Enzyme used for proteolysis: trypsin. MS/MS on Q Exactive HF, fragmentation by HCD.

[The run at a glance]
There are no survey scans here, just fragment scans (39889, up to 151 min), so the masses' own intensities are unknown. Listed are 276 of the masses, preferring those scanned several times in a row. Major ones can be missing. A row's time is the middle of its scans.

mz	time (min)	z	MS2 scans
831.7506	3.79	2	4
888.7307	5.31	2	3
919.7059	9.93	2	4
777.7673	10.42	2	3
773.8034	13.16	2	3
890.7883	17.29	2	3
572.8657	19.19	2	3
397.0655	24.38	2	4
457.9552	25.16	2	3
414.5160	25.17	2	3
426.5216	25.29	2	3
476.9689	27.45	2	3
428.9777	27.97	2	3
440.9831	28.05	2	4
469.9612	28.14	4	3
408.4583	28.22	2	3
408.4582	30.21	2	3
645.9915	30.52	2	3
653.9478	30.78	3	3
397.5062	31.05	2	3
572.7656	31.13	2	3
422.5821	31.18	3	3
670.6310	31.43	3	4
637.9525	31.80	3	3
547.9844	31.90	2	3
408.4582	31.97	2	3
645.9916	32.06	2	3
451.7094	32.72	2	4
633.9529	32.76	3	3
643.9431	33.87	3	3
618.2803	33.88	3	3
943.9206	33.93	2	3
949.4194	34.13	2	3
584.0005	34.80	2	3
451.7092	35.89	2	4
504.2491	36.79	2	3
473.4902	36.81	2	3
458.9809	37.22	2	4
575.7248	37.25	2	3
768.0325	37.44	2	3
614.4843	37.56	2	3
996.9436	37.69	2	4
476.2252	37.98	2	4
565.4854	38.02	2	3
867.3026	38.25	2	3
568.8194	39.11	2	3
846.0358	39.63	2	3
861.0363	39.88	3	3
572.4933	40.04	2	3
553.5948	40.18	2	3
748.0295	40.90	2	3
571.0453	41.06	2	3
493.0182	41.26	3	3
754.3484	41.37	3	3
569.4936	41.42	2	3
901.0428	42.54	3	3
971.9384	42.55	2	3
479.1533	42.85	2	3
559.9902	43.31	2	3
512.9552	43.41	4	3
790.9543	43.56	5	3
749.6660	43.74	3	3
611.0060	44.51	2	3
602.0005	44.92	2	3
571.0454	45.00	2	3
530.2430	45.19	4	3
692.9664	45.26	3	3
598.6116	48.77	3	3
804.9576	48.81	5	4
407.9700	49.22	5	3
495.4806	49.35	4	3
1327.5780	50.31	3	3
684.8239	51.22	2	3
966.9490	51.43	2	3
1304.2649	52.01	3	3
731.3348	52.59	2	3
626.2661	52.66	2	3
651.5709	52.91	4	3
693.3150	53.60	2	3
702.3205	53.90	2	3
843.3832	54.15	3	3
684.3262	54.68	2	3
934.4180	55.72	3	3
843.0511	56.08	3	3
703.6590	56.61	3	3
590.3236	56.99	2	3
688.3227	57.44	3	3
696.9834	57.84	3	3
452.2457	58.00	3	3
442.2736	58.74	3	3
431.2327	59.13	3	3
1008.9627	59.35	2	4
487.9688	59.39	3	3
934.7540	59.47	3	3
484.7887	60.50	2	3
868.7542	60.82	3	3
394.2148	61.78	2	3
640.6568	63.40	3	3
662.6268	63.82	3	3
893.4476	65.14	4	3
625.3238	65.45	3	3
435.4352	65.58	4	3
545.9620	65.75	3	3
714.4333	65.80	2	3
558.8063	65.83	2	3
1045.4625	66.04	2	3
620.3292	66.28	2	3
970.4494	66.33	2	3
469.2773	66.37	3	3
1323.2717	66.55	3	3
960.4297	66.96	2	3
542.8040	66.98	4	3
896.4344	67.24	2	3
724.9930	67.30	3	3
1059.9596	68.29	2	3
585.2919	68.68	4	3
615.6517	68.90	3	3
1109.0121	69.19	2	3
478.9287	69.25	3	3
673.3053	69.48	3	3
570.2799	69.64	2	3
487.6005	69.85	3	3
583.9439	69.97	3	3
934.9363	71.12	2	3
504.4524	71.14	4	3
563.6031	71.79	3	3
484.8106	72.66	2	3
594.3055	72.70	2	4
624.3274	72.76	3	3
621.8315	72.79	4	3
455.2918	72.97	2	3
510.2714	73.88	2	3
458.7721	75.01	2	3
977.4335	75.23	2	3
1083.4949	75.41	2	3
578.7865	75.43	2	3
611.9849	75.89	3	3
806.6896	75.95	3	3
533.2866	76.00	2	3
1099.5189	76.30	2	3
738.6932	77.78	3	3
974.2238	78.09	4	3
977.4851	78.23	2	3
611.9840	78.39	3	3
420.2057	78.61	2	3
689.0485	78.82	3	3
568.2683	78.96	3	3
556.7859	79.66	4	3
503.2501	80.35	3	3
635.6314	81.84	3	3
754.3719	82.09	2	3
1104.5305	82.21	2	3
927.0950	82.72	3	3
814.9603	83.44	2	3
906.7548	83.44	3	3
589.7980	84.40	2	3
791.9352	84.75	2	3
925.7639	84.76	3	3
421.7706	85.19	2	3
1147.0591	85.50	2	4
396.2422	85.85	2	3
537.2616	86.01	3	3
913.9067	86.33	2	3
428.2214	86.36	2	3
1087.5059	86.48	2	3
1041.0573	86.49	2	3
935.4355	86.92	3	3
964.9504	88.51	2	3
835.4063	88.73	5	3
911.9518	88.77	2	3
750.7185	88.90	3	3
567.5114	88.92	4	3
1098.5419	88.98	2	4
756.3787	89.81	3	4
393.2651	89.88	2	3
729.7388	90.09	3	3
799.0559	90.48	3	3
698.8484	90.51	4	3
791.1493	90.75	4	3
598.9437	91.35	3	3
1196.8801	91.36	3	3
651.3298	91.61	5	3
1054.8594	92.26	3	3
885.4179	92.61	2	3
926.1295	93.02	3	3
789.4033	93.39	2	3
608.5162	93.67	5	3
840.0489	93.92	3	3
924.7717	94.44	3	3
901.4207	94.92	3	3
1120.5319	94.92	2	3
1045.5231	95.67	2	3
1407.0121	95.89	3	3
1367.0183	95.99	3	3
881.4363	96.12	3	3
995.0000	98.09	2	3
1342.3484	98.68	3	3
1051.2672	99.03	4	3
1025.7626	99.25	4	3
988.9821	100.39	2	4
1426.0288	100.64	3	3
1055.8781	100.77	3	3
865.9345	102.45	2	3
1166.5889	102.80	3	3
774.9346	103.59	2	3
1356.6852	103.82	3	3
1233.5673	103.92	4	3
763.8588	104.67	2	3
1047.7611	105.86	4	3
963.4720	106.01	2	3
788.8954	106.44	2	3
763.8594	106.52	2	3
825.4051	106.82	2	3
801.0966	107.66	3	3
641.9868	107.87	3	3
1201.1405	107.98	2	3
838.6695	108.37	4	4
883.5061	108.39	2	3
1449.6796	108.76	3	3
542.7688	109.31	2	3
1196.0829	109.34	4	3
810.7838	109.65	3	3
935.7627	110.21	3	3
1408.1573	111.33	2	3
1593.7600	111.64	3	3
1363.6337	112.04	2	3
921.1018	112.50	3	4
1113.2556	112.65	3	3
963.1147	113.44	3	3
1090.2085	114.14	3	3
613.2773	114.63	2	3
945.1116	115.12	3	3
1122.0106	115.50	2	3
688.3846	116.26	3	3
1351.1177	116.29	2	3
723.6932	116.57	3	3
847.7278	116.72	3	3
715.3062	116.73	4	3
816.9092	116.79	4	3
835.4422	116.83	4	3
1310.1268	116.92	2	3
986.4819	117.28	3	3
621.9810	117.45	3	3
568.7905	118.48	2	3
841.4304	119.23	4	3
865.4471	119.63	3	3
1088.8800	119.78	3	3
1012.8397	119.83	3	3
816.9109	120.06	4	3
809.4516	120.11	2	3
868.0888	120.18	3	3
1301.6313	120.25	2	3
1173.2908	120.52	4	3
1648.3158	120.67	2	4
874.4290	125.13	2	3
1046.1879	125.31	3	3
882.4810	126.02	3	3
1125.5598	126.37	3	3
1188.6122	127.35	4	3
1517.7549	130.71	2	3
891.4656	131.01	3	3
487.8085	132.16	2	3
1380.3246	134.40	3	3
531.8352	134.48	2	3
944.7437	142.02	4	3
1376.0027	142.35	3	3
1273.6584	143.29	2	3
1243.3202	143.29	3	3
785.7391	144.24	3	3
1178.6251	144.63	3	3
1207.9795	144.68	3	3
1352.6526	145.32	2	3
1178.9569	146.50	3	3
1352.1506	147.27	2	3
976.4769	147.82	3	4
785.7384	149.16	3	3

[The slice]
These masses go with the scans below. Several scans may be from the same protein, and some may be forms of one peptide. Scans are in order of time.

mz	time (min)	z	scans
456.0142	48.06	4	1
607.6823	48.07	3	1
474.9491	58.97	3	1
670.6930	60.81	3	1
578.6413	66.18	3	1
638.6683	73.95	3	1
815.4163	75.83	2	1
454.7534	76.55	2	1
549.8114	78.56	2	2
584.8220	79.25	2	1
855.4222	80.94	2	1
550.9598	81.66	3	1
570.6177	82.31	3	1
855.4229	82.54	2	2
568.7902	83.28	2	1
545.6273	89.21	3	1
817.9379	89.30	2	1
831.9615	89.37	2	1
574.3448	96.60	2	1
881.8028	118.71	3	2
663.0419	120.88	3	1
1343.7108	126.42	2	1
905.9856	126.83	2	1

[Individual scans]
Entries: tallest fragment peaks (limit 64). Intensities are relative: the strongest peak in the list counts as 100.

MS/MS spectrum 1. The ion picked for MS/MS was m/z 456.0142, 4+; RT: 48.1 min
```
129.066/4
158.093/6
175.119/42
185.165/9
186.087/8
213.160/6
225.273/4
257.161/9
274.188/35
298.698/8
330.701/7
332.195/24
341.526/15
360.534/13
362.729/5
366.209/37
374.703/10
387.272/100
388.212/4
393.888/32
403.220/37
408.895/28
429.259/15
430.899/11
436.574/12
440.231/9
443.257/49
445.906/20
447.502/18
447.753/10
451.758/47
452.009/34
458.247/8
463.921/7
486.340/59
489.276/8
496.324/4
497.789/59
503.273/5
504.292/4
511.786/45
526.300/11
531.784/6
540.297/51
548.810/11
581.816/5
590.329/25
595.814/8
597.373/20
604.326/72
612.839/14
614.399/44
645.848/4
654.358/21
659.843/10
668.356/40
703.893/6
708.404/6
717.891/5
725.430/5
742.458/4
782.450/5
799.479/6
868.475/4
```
Match: RVTFRPQHGQQVLVR
Posterior probability: 99%
Interpreted peaks:
y(1)-17	158.093
y(1)	175.119
internal VL-28	185.165
internal GQ	186.087
internal VL	213.160
y(2)-17	257.161
y(2)	274.188
b(5)^2+	330.701
b(8)^3+	341.526
b(9)^3+	360.534
y(3)	387.272
b(10)^3+	403.220
b(7)^2+	443.257
b(11)^3+	445.906
precursor-17^4+	451.758
precursor-17^4+ isotope	452.009
y(4)	486.340
b(8)-17^2+	503.273
b(4)	504.292
b(8)^2+	511.786
b(9)-17^2+	531.784
b(9)^2+	540.297
b(10)-17^2+	595.814
y(5)-17	597.373
b(10)^2+	604.326
y(5)	614.399
b(11)-17^2+	659.843
b(11)^2+	668.356
b(12)^2+	717.891
y(6)-17	725.430
y(6)	742.458
y(7)-17	782.450
y(7)	799.479
b(7)-17	868.475

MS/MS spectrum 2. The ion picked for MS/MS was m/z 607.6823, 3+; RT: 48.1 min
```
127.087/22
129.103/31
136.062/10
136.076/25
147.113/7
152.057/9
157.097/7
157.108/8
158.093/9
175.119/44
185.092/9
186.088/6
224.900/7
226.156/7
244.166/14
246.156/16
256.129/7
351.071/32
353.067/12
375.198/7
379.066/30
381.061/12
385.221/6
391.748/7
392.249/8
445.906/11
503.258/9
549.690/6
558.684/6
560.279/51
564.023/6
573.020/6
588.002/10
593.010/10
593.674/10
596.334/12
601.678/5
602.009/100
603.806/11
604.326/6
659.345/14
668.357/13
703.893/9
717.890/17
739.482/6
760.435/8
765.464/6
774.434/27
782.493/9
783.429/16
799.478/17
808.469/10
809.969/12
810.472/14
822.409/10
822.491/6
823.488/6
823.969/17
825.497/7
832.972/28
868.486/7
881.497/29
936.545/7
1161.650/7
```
Same neutral mass as scan 1, in a different charge state and at about the same time. The peaks in common include that scan's b(10)^2+, b(11)^2+, b(12)^2+, y(1) and y(7).
Match: RVTFRPQHGQQVLVR
Posterior probability: 99%
Interpreted peaks:
y(1)-18	157.108
y(1)-17	158.093
y(1)	175.119
precursor-18^3+	601.678
precursor-17^3+	602.009
b(10)^2+	604.326
b(11)-18^2+	659.345
b(11)^2+	668.357
b(12)^2+	717.890
b(13)^2+	774.434
y(7)	799.478
b(14)^2+	823.969
y(14)^2+	832.972
b(7)-17	868.486
y(8)	936.545
y(10)	1161.650

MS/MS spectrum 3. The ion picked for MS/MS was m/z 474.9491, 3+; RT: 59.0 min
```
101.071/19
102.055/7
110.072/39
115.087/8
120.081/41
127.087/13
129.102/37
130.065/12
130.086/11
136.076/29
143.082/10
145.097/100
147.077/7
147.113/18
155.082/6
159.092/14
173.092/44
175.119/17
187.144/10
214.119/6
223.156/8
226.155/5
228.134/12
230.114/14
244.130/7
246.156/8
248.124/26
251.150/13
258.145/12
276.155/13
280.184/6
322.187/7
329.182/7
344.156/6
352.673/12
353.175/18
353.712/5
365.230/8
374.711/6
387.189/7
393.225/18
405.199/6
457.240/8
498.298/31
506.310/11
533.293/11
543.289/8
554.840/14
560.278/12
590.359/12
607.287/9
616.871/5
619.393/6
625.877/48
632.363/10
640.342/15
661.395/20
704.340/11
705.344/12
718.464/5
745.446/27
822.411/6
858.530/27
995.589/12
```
Match: TAAALHILVKEEK
Posterior probability: 99%
Interpreted peaks:
Imm-E	102.055
Imm-H	110.072
internal AA-28	115.087
y(1)-18	129.102
y(1)-17	130.086
internal AA	143.082
a(2)	145.097
y(1)	147.113
b(2)-18	155.082
b(2)	173.092
internal AAA	214.119
internal LH-28	223.156
b(3)	244.130
internal LH	251.150
y(2)-18	258.145
y(2)	276.155
internal ALH	322.187
y(3)-18	387.189
internal AALH	393.225
y(3)	405.199
y(8)^2+	498.298
y(4)	533.293
y(9)^2+	554.840
y(10)^2+	590.359
y(11)-18^2+	616.871
y(11)^2+	625.877
y(5)	632.363
y(12)^2+	661.395
y(6)	745.446
y(7)	858.530
y(8)	995.589

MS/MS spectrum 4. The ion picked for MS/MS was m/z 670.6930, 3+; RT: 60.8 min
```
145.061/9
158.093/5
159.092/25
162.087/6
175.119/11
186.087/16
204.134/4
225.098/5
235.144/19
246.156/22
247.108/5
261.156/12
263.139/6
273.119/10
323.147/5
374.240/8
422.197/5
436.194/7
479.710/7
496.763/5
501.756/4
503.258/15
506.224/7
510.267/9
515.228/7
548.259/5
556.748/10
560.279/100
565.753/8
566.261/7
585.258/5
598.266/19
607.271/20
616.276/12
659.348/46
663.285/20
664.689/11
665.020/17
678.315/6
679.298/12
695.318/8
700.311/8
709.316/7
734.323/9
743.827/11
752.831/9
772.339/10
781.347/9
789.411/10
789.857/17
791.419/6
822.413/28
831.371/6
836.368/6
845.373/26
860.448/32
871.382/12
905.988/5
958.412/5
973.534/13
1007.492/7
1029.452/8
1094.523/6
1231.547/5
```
Match: none found

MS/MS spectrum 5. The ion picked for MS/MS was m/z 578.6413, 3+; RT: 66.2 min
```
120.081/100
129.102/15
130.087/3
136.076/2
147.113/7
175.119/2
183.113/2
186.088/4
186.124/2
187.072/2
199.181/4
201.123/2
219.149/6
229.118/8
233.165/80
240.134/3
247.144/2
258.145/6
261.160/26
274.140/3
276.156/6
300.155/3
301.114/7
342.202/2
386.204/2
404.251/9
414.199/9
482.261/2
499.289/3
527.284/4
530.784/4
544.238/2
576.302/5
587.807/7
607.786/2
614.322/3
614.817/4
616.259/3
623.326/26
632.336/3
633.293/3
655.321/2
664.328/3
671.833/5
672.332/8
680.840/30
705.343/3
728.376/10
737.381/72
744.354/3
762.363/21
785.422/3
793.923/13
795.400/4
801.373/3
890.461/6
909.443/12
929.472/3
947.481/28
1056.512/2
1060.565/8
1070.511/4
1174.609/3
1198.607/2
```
Match: no confident match

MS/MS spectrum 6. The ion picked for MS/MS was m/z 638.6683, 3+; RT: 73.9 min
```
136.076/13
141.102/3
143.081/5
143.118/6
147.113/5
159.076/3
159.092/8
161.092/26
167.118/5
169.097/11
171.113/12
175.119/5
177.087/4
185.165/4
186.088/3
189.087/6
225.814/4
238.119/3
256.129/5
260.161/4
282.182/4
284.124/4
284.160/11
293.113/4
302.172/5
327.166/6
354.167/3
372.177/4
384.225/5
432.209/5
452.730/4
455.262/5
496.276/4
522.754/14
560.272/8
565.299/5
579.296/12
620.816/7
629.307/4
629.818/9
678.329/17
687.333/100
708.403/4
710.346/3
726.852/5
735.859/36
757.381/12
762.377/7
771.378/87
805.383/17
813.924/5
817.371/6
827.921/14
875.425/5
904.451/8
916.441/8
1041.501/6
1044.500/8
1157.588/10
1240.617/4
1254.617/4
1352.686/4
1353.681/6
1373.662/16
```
Match: YELHHHVQITDPAIVAA
Posterior probability: 99%
Interpreted peaks:
Imm-Y	136.076
internal PA-28	141.102
y(2)-18	143.081
internal VA-28	143.118
y(2)	161.092
internal PA	169.097
internal VA	171.113
y(3)	260.161
internal PAI	282.182
internal DPA	284.124
b(2)	293.113
b(8)^2+	522.754
b(9)^2+	579.296
b(10)-18^2+	620.816
b(10)^2+	629.818
b(11)-18^2+	678.329
b(11)^2+	687.333
b(12)-18^2+	726.852
b(12)^2+	735.859
b(13)-18^2+	762.377
b(13)^2+	771.378
b(6)	817.371
b(14)^2+	827.921
b(7)	916.441
b(8)	1044.500
b(9)	1157.588
b(10)-18	1240.617
b(11)	1373.662

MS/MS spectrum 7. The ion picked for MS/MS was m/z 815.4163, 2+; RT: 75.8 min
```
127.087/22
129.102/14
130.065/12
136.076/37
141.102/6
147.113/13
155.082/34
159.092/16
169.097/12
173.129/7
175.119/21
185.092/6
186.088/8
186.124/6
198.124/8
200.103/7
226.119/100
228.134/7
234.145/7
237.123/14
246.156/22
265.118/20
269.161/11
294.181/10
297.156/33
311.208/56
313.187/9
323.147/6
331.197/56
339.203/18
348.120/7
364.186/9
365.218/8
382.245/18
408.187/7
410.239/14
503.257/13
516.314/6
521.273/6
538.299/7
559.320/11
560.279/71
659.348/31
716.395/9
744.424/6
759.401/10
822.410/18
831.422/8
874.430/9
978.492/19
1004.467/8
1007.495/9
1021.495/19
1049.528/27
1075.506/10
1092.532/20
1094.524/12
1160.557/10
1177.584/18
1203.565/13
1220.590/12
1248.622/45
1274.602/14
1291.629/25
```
Match: GPAIAQAFDAEGK(+43.01)PSK
Posterior probability: 80%
Interpreted peaks:
a(2)	127.087
y(1)-18	129.102
y(1)	147.113
b(2)	155.082
a(3)	198.124
b(3)	226.119
y(2)	234.145
a(4)	311.208
y(3)-18	313.187
y(3)	331.197
b(4)	339.203
a(5)	382.245
b(5)	410.239
b(6)-17	521.273
b(6)	538.299
y(5)	559.320
y(7)	759.401
y(8)	874.430
y(9)-17	1004.467
y(9)	1021.495
y(10)-17	1075.506
y(10)	1092.532
y(11)-17	1203.565
y(11)	1220.590
y(12)-17	1274.602
y(12)	1291.629

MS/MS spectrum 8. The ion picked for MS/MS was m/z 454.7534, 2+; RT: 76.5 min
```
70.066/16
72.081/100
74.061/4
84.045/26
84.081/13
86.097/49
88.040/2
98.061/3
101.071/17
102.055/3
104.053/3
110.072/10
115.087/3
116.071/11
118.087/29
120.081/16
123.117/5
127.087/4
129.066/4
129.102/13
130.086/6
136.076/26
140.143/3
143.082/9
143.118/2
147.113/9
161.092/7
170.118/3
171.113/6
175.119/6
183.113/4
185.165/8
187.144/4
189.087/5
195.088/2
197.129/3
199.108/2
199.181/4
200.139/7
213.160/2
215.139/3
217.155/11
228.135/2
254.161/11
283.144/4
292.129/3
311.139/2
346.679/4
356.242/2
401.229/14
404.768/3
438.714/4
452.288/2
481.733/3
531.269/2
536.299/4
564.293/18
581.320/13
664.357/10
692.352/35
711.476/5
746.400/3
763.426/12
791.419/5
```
Match: RPFYQVV
Posterior probability: 90%
Interpreted peaks:
Imm-P	70.066
Imm-V	72.081
Imm-Q-17	84.045
Imm-Q	101.071
y(1)	118.087
Imm-F	120.081
Imm-Y	136.076
internal QV-28	200.139
y(2)	217.155
internal QV	228.135
b(2)	254.161
internal FY-28	283.144
internal YQ	292.129
internal FY	311.139
b(5)^2+	346.679
b(3)	401.229
a(4)	536.299
b(4)	564.293
a(5)	664.357
b(5)	692.352
a(6)	763.426
b(6)	791.419

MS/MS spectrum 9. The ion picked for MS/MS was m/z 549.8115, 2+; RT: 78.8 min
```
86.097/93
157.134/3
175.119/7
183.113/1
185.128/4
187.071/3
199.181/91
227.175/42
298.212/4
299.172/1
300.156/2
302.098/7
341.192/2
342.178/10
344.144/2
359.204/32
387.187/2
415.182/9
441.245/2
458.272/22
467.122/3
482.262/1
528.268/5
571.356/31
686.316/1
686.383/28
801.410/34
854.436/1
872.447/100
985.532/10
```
Match: LLADDIVPSR
Posterior probability: 99%
Interpreted peaks:
Imm-L/I	86.097
internal LA-28	157.134
y(1)	175.119
internal LA	185.128
internal AD	187.071
a(2)	199.181
b(2)	227.175
b(3)	298.212
internal LAD	300.156
internal ADD	302.098
y(3)-18	341.192
y(3)-17	342.178
internal DDI	344.144
y(3)	359.204
internal LADD	415.182
y(4)-17	441.245
y(4)	458.272
b(5)	528.268
y(5)	571.356
y(6)	686.383
y(7)	801.410
y(8)-18	854.436
y(8)	872.447
y(9)	985.532

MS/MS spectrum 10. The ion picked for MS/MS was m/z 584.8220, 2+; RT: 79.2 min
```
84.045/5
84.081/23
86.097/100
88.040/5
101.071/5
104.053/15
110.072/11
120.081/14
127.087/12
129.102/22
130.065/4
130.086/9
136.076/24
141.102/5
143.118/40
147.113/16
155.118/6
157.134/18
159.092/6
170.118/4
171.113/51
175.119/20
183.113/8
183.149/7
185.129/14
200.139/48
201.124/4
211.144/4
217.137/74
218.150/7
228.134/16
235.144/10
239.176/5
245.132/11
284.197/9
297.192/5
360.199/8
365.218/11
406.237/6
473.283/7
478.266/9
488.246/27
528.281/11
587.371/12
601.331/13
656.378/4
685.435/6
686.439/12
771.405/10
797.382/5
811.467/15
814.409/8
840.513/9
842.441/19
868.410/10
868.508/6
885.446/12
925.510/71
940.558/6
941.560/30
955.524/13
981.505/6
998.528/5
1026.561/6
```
Match: VALADK(+43.01)YFAK
Posterior probability: 75%
Interpreted peaks:
Imm-K-17	84.081
Imm-L/I	86.097
Imm-D	88.040
Imm-F	120.081
y(1)-18	129.102
y(1)-17	130.086
Imm-Y	136.076
a(2)	143.118
y(1)	147.113
b(2)	171.113
y(2)-18	200.139
y(2)-17	201.124
y(2)	218.150
b(3)	284.197
y(3)	365.218
y(4)	528.281
y(6)-17	797.382
y(6)	814.409
y(7)	885.446
y(8)-17	981.505
y(8)	998.528

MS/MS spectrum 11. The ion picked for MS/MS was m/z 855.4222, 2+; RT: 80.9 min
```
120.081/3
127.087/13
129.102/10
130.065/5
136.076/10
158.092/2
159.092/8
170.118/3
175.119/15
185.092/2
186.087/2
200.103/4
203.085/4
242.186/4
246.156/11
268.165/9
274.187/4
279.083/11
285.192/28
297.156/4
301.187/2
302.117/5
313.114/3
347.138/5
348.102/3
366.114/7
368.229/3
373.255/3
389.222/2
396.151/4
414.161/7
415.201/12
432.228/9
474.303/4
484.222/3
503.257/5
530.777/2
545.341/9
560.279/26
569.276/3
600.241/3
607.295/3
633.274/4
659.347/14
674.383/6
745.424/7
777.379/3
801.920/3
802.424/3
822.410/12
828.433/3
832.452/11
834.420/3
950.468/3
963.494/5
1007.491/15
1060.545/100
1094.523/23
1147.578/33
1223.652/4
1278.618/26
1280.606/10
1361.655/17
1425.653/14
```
Match: LK(+43.01)M(+15.99)MSPMSAEATVVR
Posterior probability: 65%
Alternatives: (+43.01)-LKM(+15.99)MSPMSAEATVVR, 25%
Same sequence; the site is what is uncertain.
Interpreted peaks for the first candidate:
y(1)-17	158.092
y(1)	175.119
internal SP	185.092
b(2)-17	268.165
y(2)	274.187
internal M(+15.99)M	279.083
b(2)	285.192
internal M(+15.99)MS-18	348.102
internal M(+15.99)MS	366.114
b(3)-64	368.229
y(3)	373.255
b(3)-17	415.201
b(3)	432.228
y(4)	474.303
y(10)^2+	530.777
y(5)	545.341
b(5)-17	633.274
y(6)	674.383
y(7)	745.424
y(8)	832.452
y(9)	963.494
y(10)	1060.545
y(11)	1147.578
y(12)	1278.618
y(13)-64	1361.655
y(13)	1425.653

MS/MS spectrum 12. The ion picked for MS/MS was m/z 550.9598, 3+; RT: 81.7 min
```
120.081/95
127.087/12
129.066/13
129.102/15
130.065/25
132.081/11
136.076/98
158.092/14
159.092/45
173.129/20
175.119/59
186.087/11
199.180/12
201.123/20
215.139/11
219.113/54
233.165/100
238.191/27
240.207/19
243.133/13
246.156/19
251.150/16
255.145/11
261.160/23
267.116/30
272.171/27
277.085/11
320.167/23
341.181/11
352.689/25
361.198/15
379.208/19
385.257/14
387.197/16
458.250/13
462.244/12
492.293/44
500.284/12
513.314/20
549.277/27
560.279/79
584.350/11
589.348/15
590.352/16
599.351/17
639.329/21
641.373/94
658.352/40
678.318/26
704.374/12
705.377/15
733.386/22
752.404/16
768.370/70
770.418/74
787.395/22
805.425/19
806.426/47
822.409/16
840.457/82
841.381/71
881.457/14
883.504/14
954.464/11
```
Match: no confident match

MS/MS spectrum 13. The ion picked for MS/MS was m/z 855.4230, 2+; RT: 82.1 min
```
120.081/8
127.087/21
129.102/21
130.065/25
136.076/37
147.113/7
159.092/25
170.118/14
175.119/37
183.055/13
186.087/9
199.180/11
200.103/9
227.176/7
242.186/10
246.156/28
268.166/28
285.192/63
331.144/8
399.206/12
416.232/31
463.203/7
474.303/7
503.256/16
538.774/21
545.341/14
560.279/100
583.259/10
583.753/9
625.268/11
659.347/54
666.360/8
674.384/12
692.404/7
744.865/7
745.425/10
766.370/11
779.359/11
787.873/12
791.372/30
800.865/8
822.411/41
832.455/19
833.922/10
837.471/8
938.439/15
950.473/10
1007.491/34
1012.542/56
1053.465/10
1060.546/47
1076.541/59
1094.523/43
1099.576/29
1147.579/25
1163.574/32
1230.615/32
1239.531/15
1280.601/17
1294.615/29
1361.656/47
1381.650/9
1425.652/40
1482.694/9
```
Match: LK(+43.01)MMSPM(+15.99)SAEATVVR
Posterior probability: 85%
Interpreted peaks:
y(1)	175.119
b(2)-17	268.166
b(2)	285.192
b(3)-17	399.206
b(3)	416.232
y(4)	474.303
y(10)^2+	538.774
y(5)	545.341
b(10)^2+	583.259
y(6)	674.384
y(7)	745.425
y(8)	832.455
y(10)-64	1012.542
y(10)	1076.541
y(11)-64	1099.576
y(11)	1163.574
y(12)-64	1230.615
y(12)	1294.615
y(13)-64	1361.656
y(13)	1425.652

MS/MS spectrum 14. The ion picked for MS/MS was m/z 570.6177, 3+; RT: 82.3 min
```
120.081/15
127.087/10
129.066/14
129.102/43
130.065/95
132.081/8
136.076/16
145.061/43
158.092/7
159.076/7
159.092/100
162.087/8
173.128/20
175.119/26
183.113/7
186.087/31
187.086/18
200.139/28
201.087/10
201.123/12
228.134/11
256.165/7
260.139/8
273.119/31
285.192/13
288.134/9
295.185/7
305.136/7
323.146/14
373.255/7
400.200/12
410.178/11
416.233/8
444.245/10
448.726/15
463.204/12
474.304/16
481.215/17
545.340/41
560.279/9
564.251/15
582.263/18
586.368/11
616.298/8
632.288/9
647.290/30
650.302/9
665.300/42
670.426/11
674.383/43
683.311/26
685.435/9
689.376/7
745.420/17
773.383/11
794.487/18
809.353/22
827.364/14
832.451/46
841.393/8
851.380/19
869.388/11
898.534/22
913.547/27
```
The same neutral mass as scan 13, in a different charge state and at about the same time. A modification may sit on another residue here, which would move the fragments between the two sites. The peaks in common include scan 13's b(2), b(3), y(1), y(4), y(5), y(6), y(7) and y(8).
Match: LK(+43.01)MM(+15.99)SPMSAEATVVR
Posterior probability: 75%
Alternatives: (+43.01)-LKMM(+15.99)SPMSAEATVVR, 10%
Same sequence; the site is what is uncertain.
Interpreted peaks for the first candidate:
y(1)-17	158.092
y(1)	175.119
b(2)	285.192
y(3)	373.255
b(3)	416.233
y(4)	474.304
y(5)	545.340
b(5)-18	632.288
b(5)	650.302
y(6)	674.383
y(7)	745.420
y(8)	832.451

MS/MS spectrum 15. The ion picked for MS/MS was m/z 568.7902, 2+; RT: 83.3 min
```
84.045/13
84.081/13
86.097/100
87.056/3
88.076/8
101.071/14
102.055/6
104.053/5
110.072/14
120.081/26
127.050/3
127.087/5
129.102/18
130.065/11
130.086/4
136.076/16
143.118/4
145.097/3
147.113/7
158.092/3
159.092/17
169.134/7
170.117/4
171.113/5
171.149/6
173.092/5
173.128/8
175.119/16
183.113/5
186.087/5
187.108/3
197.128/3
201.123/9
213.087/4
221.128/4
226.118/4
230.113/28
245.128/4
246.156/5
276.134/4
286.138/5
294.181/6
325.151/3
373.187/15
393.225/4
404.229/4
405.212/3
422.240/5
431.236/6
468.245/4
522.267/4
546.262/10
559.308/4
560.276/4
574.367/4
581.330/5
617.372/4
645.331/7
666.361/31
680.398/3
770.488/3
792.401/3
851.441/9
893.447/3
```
Match: GDLGQPFQFK
Posterior probability: 99%
Interpreted peaks:
Imm-Q-17	84.045
Imm-K-17	84.081
Imm-L/I	86.097
Imm-Q	101.071
Imm-F	120.081
y(1)-18	129.102
y(1)-17	130.086
y(1)	147.113
b(3)	286.138
y(2)	294.181
b(4)-18	325.151
internal QPF	373.187
y(3)-18	404.229
y(3)-17	405.212
y(3)	422.240
precursor-17^2+	560.276
y(5)	666.361
y(7)	851.441

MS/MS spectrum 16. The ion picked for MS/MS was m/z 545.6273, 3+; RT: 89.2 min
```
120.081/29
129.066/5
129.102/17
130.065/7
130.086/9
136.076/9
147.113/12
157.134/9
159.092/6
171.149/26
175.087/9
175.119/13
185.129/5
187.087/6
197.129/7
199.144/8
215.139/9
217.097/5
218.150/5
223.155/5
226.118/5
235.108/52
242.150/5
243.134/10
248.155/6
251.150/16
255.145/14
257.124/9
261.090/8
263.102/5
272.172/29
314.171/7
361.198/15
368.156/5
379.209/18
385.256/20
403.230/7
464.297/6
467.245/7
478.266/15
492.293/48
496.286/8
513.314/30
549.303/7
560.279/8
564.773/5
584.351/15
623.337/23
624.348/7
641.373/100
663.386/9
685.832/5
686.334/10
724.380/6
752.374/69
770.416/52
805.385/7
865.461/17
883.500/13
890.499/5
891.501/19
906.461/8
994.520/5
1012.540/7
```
Match: unassigned

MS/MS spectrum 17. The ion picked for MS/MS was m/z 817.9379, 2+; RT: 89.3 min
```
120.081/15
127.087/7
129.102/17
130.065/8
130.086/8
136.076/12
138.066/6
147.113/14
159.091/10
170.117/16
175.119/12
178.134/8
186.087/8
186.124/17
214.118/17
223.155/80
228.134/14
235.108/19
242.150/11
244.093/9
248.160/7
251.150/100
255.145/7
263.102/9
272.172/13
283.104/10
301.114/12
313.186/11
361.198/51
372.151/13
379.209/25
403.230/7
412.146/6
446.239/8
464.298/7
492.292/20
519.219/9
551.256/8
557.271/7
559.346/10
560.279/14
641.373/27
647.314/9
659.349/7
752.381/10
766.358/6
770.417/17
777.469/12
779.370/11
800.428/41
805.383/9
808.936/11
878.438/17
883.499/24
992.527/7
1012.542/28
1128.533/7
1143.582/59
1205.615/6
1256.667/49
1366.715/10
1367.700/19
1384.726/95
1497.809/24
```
Match: unknown

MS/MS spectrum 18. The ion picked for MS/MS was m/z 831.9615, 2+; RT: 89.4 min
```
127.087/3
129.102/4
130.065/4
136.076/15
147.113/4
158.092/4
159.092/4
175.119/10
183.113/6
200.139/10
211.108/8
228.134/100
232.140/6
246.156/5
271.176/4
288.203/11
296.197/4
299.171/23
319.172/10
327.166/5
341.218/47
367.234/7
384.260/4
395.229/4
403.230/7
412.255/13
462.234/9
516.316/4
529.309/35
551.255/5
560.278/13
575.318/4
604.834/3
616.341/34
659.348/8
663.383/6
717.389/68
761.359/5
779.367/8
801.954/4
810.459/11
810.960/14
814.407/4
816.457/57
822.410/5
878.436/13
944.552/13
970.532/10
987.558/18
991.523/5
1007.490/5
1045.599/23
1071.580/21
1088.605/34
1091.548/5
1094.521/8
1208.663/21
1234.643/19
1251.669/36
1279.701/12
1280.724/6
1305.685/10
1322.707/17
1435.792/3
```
Match: INLAYTK(+43.01)VTSPISGR
Posterior probability: 90%
Interpreted peaks:
Imm-Y	136.076
y(1)-17	158.092
y(1)	175.119
a(2)	200.139
b(2)-17	211.108
b(2)	228.134
y(2)	232.140
internal K(+43.01)V	271.176
internal NLA	299.171
y(3)	319.172
b(3)	341.218
a(4)	384.260
b(4)-17	395.229
b(4)	412.255
internal NLAY	462.234
y(5)	529.309
b(5)	575.318
y(6)	616.341
y(7)	717.389
y(8)	816.457
y(9)-17	970.532
y(9)	987.558
y(10)-17	1071.580
y(10)	1088.605
y(11)-17	1234.643
y(11)	1251.669
y(12)-17	1305.685
y(12)	1322.707
y(13)	1435.792

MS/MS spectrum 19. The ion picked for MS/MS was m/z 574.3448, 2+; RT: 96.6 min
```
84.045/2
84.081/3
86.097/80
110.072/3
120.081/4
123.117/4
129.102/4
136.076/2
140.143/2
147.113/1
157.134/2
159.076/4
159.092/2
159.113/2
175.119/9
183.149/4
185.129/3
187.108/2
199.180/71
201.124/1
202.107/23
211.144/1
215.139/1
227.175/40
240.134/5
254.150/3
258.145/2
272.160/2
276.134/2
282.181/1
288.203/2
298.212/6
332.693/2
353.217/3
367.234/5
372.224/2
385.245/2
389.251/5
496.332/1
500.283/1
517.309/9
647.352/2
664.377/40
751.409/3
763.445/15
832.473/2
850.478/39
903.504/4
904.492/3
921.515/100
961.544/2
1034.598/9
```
Match: LLASVFQTLR
Posterior probability: 99%
Interpreted peaks:
Imm-Q-17	84.045
Imm-L/I	86.097
Imm-F	120.081
internal LA-28	157.134
internal AS	159.076
internal SV-28	159.113
y(1)	175.119
internal LA	185.129
internal SV	187.108
a(2)	199.180
internal TL	215.139
b(2)	227.175
internal ASV-18	240.134
internal LAS-18	254.150
internal ASV	258.145
internal LAS	272.160
internal FQ	276.134
y(2)	288.203
b(3)	298.212
y(5)^2+	332.693
b(4)-18	367.234
y(3)-17	372.224
b(4)	385.245
y(3)	389.251
y(4)-17	500.283
y(4)	517.309
y(5)-17	647.352
y(5)	664.377
y(6)	763.445
y(7)-18	832.473
y(7)	850.478
y(8)-18	903.504
y(8)-17	904.492
y(8)	921.515
y(9)	1034.598

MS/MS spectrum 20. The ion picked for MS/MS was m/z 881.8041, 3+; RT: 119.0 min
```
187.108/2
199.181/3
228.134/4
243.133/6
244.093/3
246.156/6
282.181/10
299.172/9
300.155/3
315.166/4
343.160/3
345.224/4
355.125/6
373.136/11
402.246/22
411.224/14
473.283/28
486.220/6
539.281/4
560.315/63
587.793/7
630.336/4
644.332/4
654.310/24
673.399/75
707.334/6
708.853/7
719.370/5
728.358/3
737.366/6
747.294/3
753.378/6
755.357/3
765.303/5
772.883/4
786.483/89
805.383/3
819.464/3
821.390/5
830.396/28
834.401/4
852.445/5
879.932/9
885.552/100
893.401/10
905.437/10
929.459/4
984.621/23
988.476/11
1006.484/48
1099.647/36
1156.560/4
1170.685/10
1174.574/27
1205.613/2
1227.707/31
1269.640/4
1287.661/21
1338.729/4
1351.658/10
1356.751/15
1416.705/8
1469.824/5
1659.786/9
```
Match: IKGFSGEDATPALEGADVVLISAGVAR
Posterior probability: 99%
Interpreted peaks:
internal AGV	228.134
internal LE	243.133
internal GAD	244.093
y(2)	246.156
b(3)-17	282.181
internal AGVA	299.172
internal LEG	300.155
internal SAGV	315.166
internal GADV	343.160
y(3)	345.224
internal GEDA	373.136
y(4)	402.246
internal PALE	411.224
y(5)	473.283
internal PALEGA	539.281
y(6)	560.315
b(12)^2+	587.793
b(13)^2+	644.332
y(7)	673.399
b(14)^2+	708.853
b(7)	719.370
b(15)-18^2+	728.358
b(15)^2+	737.366
b(16)^2+	772.883
y(8)	786.483
y(17)^2+	819.464
b(17)-18^2+	821.390
b(17)^2+	830.396
b(8)	834.401
b(18)^2+	879.932
y(9)	885.552
b(9)	905.437
b(19)^2+	929.459
y(10)	984.621
b(10)-18	988.476
b(10)	1006.484
y(11)	1099.647
b(12)-18	1156.560
y(12)	1170.685
b(12)	1174.574
y(13)	1227.707
b(13)-18	1269.640
b(13)	1287.661
y(14)-18	1338.729
y(14)	1356.751
b(14)	1416.705
y(15)	1469.824
b(17)	1659.786

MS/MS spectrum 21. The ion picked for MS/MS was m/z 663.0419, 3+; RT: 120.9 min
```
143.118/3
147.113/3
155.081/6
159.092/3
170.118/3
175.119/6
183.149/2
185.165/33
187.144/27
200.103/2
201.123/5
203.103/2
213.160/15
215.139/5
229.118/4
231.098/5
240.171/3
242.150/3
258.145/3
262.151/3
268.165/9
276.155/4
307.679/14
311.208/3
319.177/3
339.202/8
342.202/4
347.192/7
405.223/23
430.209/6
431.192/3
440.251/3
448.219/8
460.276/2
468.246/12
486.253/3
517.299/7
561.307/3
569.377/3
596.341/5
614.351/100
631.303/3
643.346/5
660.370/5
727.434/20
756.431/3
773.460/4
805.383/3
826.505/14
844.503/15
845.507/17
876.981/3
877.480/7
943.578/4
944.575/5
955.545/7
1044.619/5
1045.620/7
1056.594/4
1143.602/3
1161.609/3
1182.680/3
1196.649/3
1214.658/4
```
Match: LVEFK(+43.01)IGTTEVIPGLAEK
Posterior probability: 90%
Interpreted peaks:
y(1)	147.113
internal PG	155.081
a(2)	185.165
internal VE-28	201.123
internal TT	203.103
b(2)	213.160
internal VE	229.118
internal TE	231.098
internal GLA	242.150
y(2)-18	258.145
internal IPG	268.165
y(2)	276.155
y(6)^2+	307.679
internal FK(+43.01)	319.177
internal PGLA	339.202
b(3)	342.202
y(3)	347.192
internal EFK(+43.01)-18	430.209
internal EFK(+43.01)	448.219
y(4)	460.276
internal PGLAE	468.246
y(5)	517.299
internal EFK(+43.01)I	561.307
y(6)-18	596.341
y(6)	614.351
b(5)-17	643.346
b(5)	660.370
y(7)	727.434
b(6)-17	756.431
b(6)	773.460
y(8)	826.505
y(9)	955.545
y(10)	1056.594
b(10)-18	1143.602
b(10)	1161.609
y(12)-18	1196.649
y(12)	1214.658

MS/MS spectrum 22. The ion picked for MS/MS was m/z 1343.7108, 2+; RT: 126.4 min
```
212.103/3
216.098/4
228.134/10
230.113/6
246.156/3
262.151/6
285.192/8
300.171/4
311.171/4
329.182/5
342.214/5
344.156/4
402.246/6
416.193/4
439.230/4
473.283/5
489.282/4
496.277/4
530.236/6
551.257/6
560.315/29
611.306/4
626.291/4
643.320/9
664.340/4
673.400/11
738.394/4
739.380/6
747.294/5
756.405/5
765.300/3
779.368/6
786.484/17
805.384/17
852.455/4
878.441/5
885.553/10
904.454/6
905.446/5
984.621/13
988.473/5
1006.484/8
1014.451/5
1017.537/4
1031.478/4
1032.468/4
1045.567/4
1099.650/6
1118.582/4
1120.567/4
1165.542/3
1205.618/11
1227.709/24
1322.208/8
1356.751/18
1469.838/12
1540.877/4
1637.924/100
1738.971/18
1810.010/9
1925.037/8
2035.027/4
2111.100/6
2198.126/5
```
Against scan 20, the neutral mass is about 43.02 Da heavier. Shared peaks include that scan's y(7), y(8), y(9), y(10), y(11), y(13), y(14) and y(15).
Match: IK(+43.01)GFSGEDATPALEGADVVLISAGVAR
Posterior probability: 90%
Interpreted peaks:
internal SAG	216.098
internal AGV	228.134
y(2)	246.156
b(2)	285.192
internal ISAG	329.182
b(3)	342.214
y(4)	402.246
y(5)	473.283
b(4)	489.282
y(6)	560.315
y(7)	673.400
y(8)	786.484
y(9)	885.553
y(10)	984.621
b(10)-18	1031.478
b(10)-17	1032.468
y(11)	1099.650
y(13)	1227.709
y(14)	1356.751
y(15)	1469.838
y(16)	1540.877
y(17)	1637.924
y(18)	1738.971
y(19)	1810.010
y(20)	1925.037
y(22)	2111.100
y(23)	2198.126

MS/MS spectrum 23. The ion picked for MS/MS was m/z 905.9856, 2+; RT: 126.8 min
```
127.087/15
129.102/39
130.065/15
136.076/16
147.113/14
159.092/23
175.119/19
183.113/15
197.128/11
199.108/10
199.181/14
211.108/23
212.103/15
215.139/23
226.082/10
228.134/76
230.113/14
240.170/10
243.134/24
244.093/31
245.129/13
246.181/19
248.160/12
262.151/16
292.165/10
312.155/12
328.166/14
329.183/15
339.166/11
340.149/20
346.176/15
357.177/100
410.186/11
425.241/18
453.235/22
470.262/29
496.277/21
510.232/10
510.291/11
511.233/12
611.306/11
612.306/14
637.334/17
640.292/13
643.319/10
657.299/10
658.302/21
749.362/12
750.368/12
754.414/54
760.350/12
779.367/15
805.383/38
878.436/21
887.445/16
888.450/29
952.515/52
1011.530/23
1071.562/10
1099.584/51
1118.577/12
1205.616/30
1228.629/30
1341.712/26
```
Match: LNELLEFPTPFTYKV
Posterior probability: 99%
Interpreted peaks:
Imm-Y	136.076
internal PT	199.108
b(2)-17	211.108
internal EL-28	215.139
internal NE-18	226.082
b(2)	228.134
internal EL	243.134
internal NE	244.093
internal FP	245.129
y(2)	246.181
internal YK	292.165
internal FPT-18	328.166
a(3)	329.183
b(3)-18	339.166
b(3)-17	340.149
internal FPT	346.176
b(3)	357.177
b(4)-17	453.235
b(4)	470.262
y(4)	510.291
internal PFTYK	637.334
y(6)	754.414
y(8)	952.515
y(9)	1099.584
y(10)	1228.629
y(11)	1341.712

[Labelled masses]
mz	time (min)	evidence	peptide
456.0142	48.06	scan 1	RVTFRPQHGQQVLVR
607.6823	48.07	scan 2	RVTFRPQHGQQVLVR
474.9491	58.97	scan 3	TAAALHILVKEEK
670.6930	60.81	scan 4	unknown
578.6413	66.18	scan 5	unknown
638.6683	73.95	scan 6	YELHHHVQITDPAIVAA
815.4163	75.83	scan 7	GPAIAQAFDAEGK(+43.01)PSK (uncertain)
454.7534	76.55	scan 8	RPFYQVV
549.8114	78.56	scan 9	LLADDIVPSR
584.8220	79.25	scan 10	VALADK(+43.01)YFAK (uncertain)
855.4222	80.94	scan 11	LK(+43.01)M(+15.99)MSPMSAEATVVR (site uncertain)
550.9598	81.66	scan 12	unknown
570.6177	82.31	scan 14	LK(+43.01)MM(+15.99)SPMSAEATVVR (site uncertain)
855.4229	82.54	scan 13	LK(+43.01)MMSPM(+15.99)SAEATVVR
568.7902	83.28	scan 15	GDLGQPFQFK
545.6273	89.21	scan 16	unknown
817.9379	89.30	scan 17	unknown
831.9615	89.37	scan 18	INLAYTK(+43.01)VTSPISGR
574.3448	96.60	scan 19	LLASVFQTLR
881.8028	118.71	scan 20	IKGFSGEDATPALEGADVVLISAGVAR
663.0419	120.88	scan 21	LVEFK(+43.01)IGTTEVIPGLAEK
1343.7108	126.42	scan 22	IK(+43.01)GFSGEDATPALEGADVVLISAGVAR
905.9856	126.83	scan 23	LNELLEFPTPFTYKV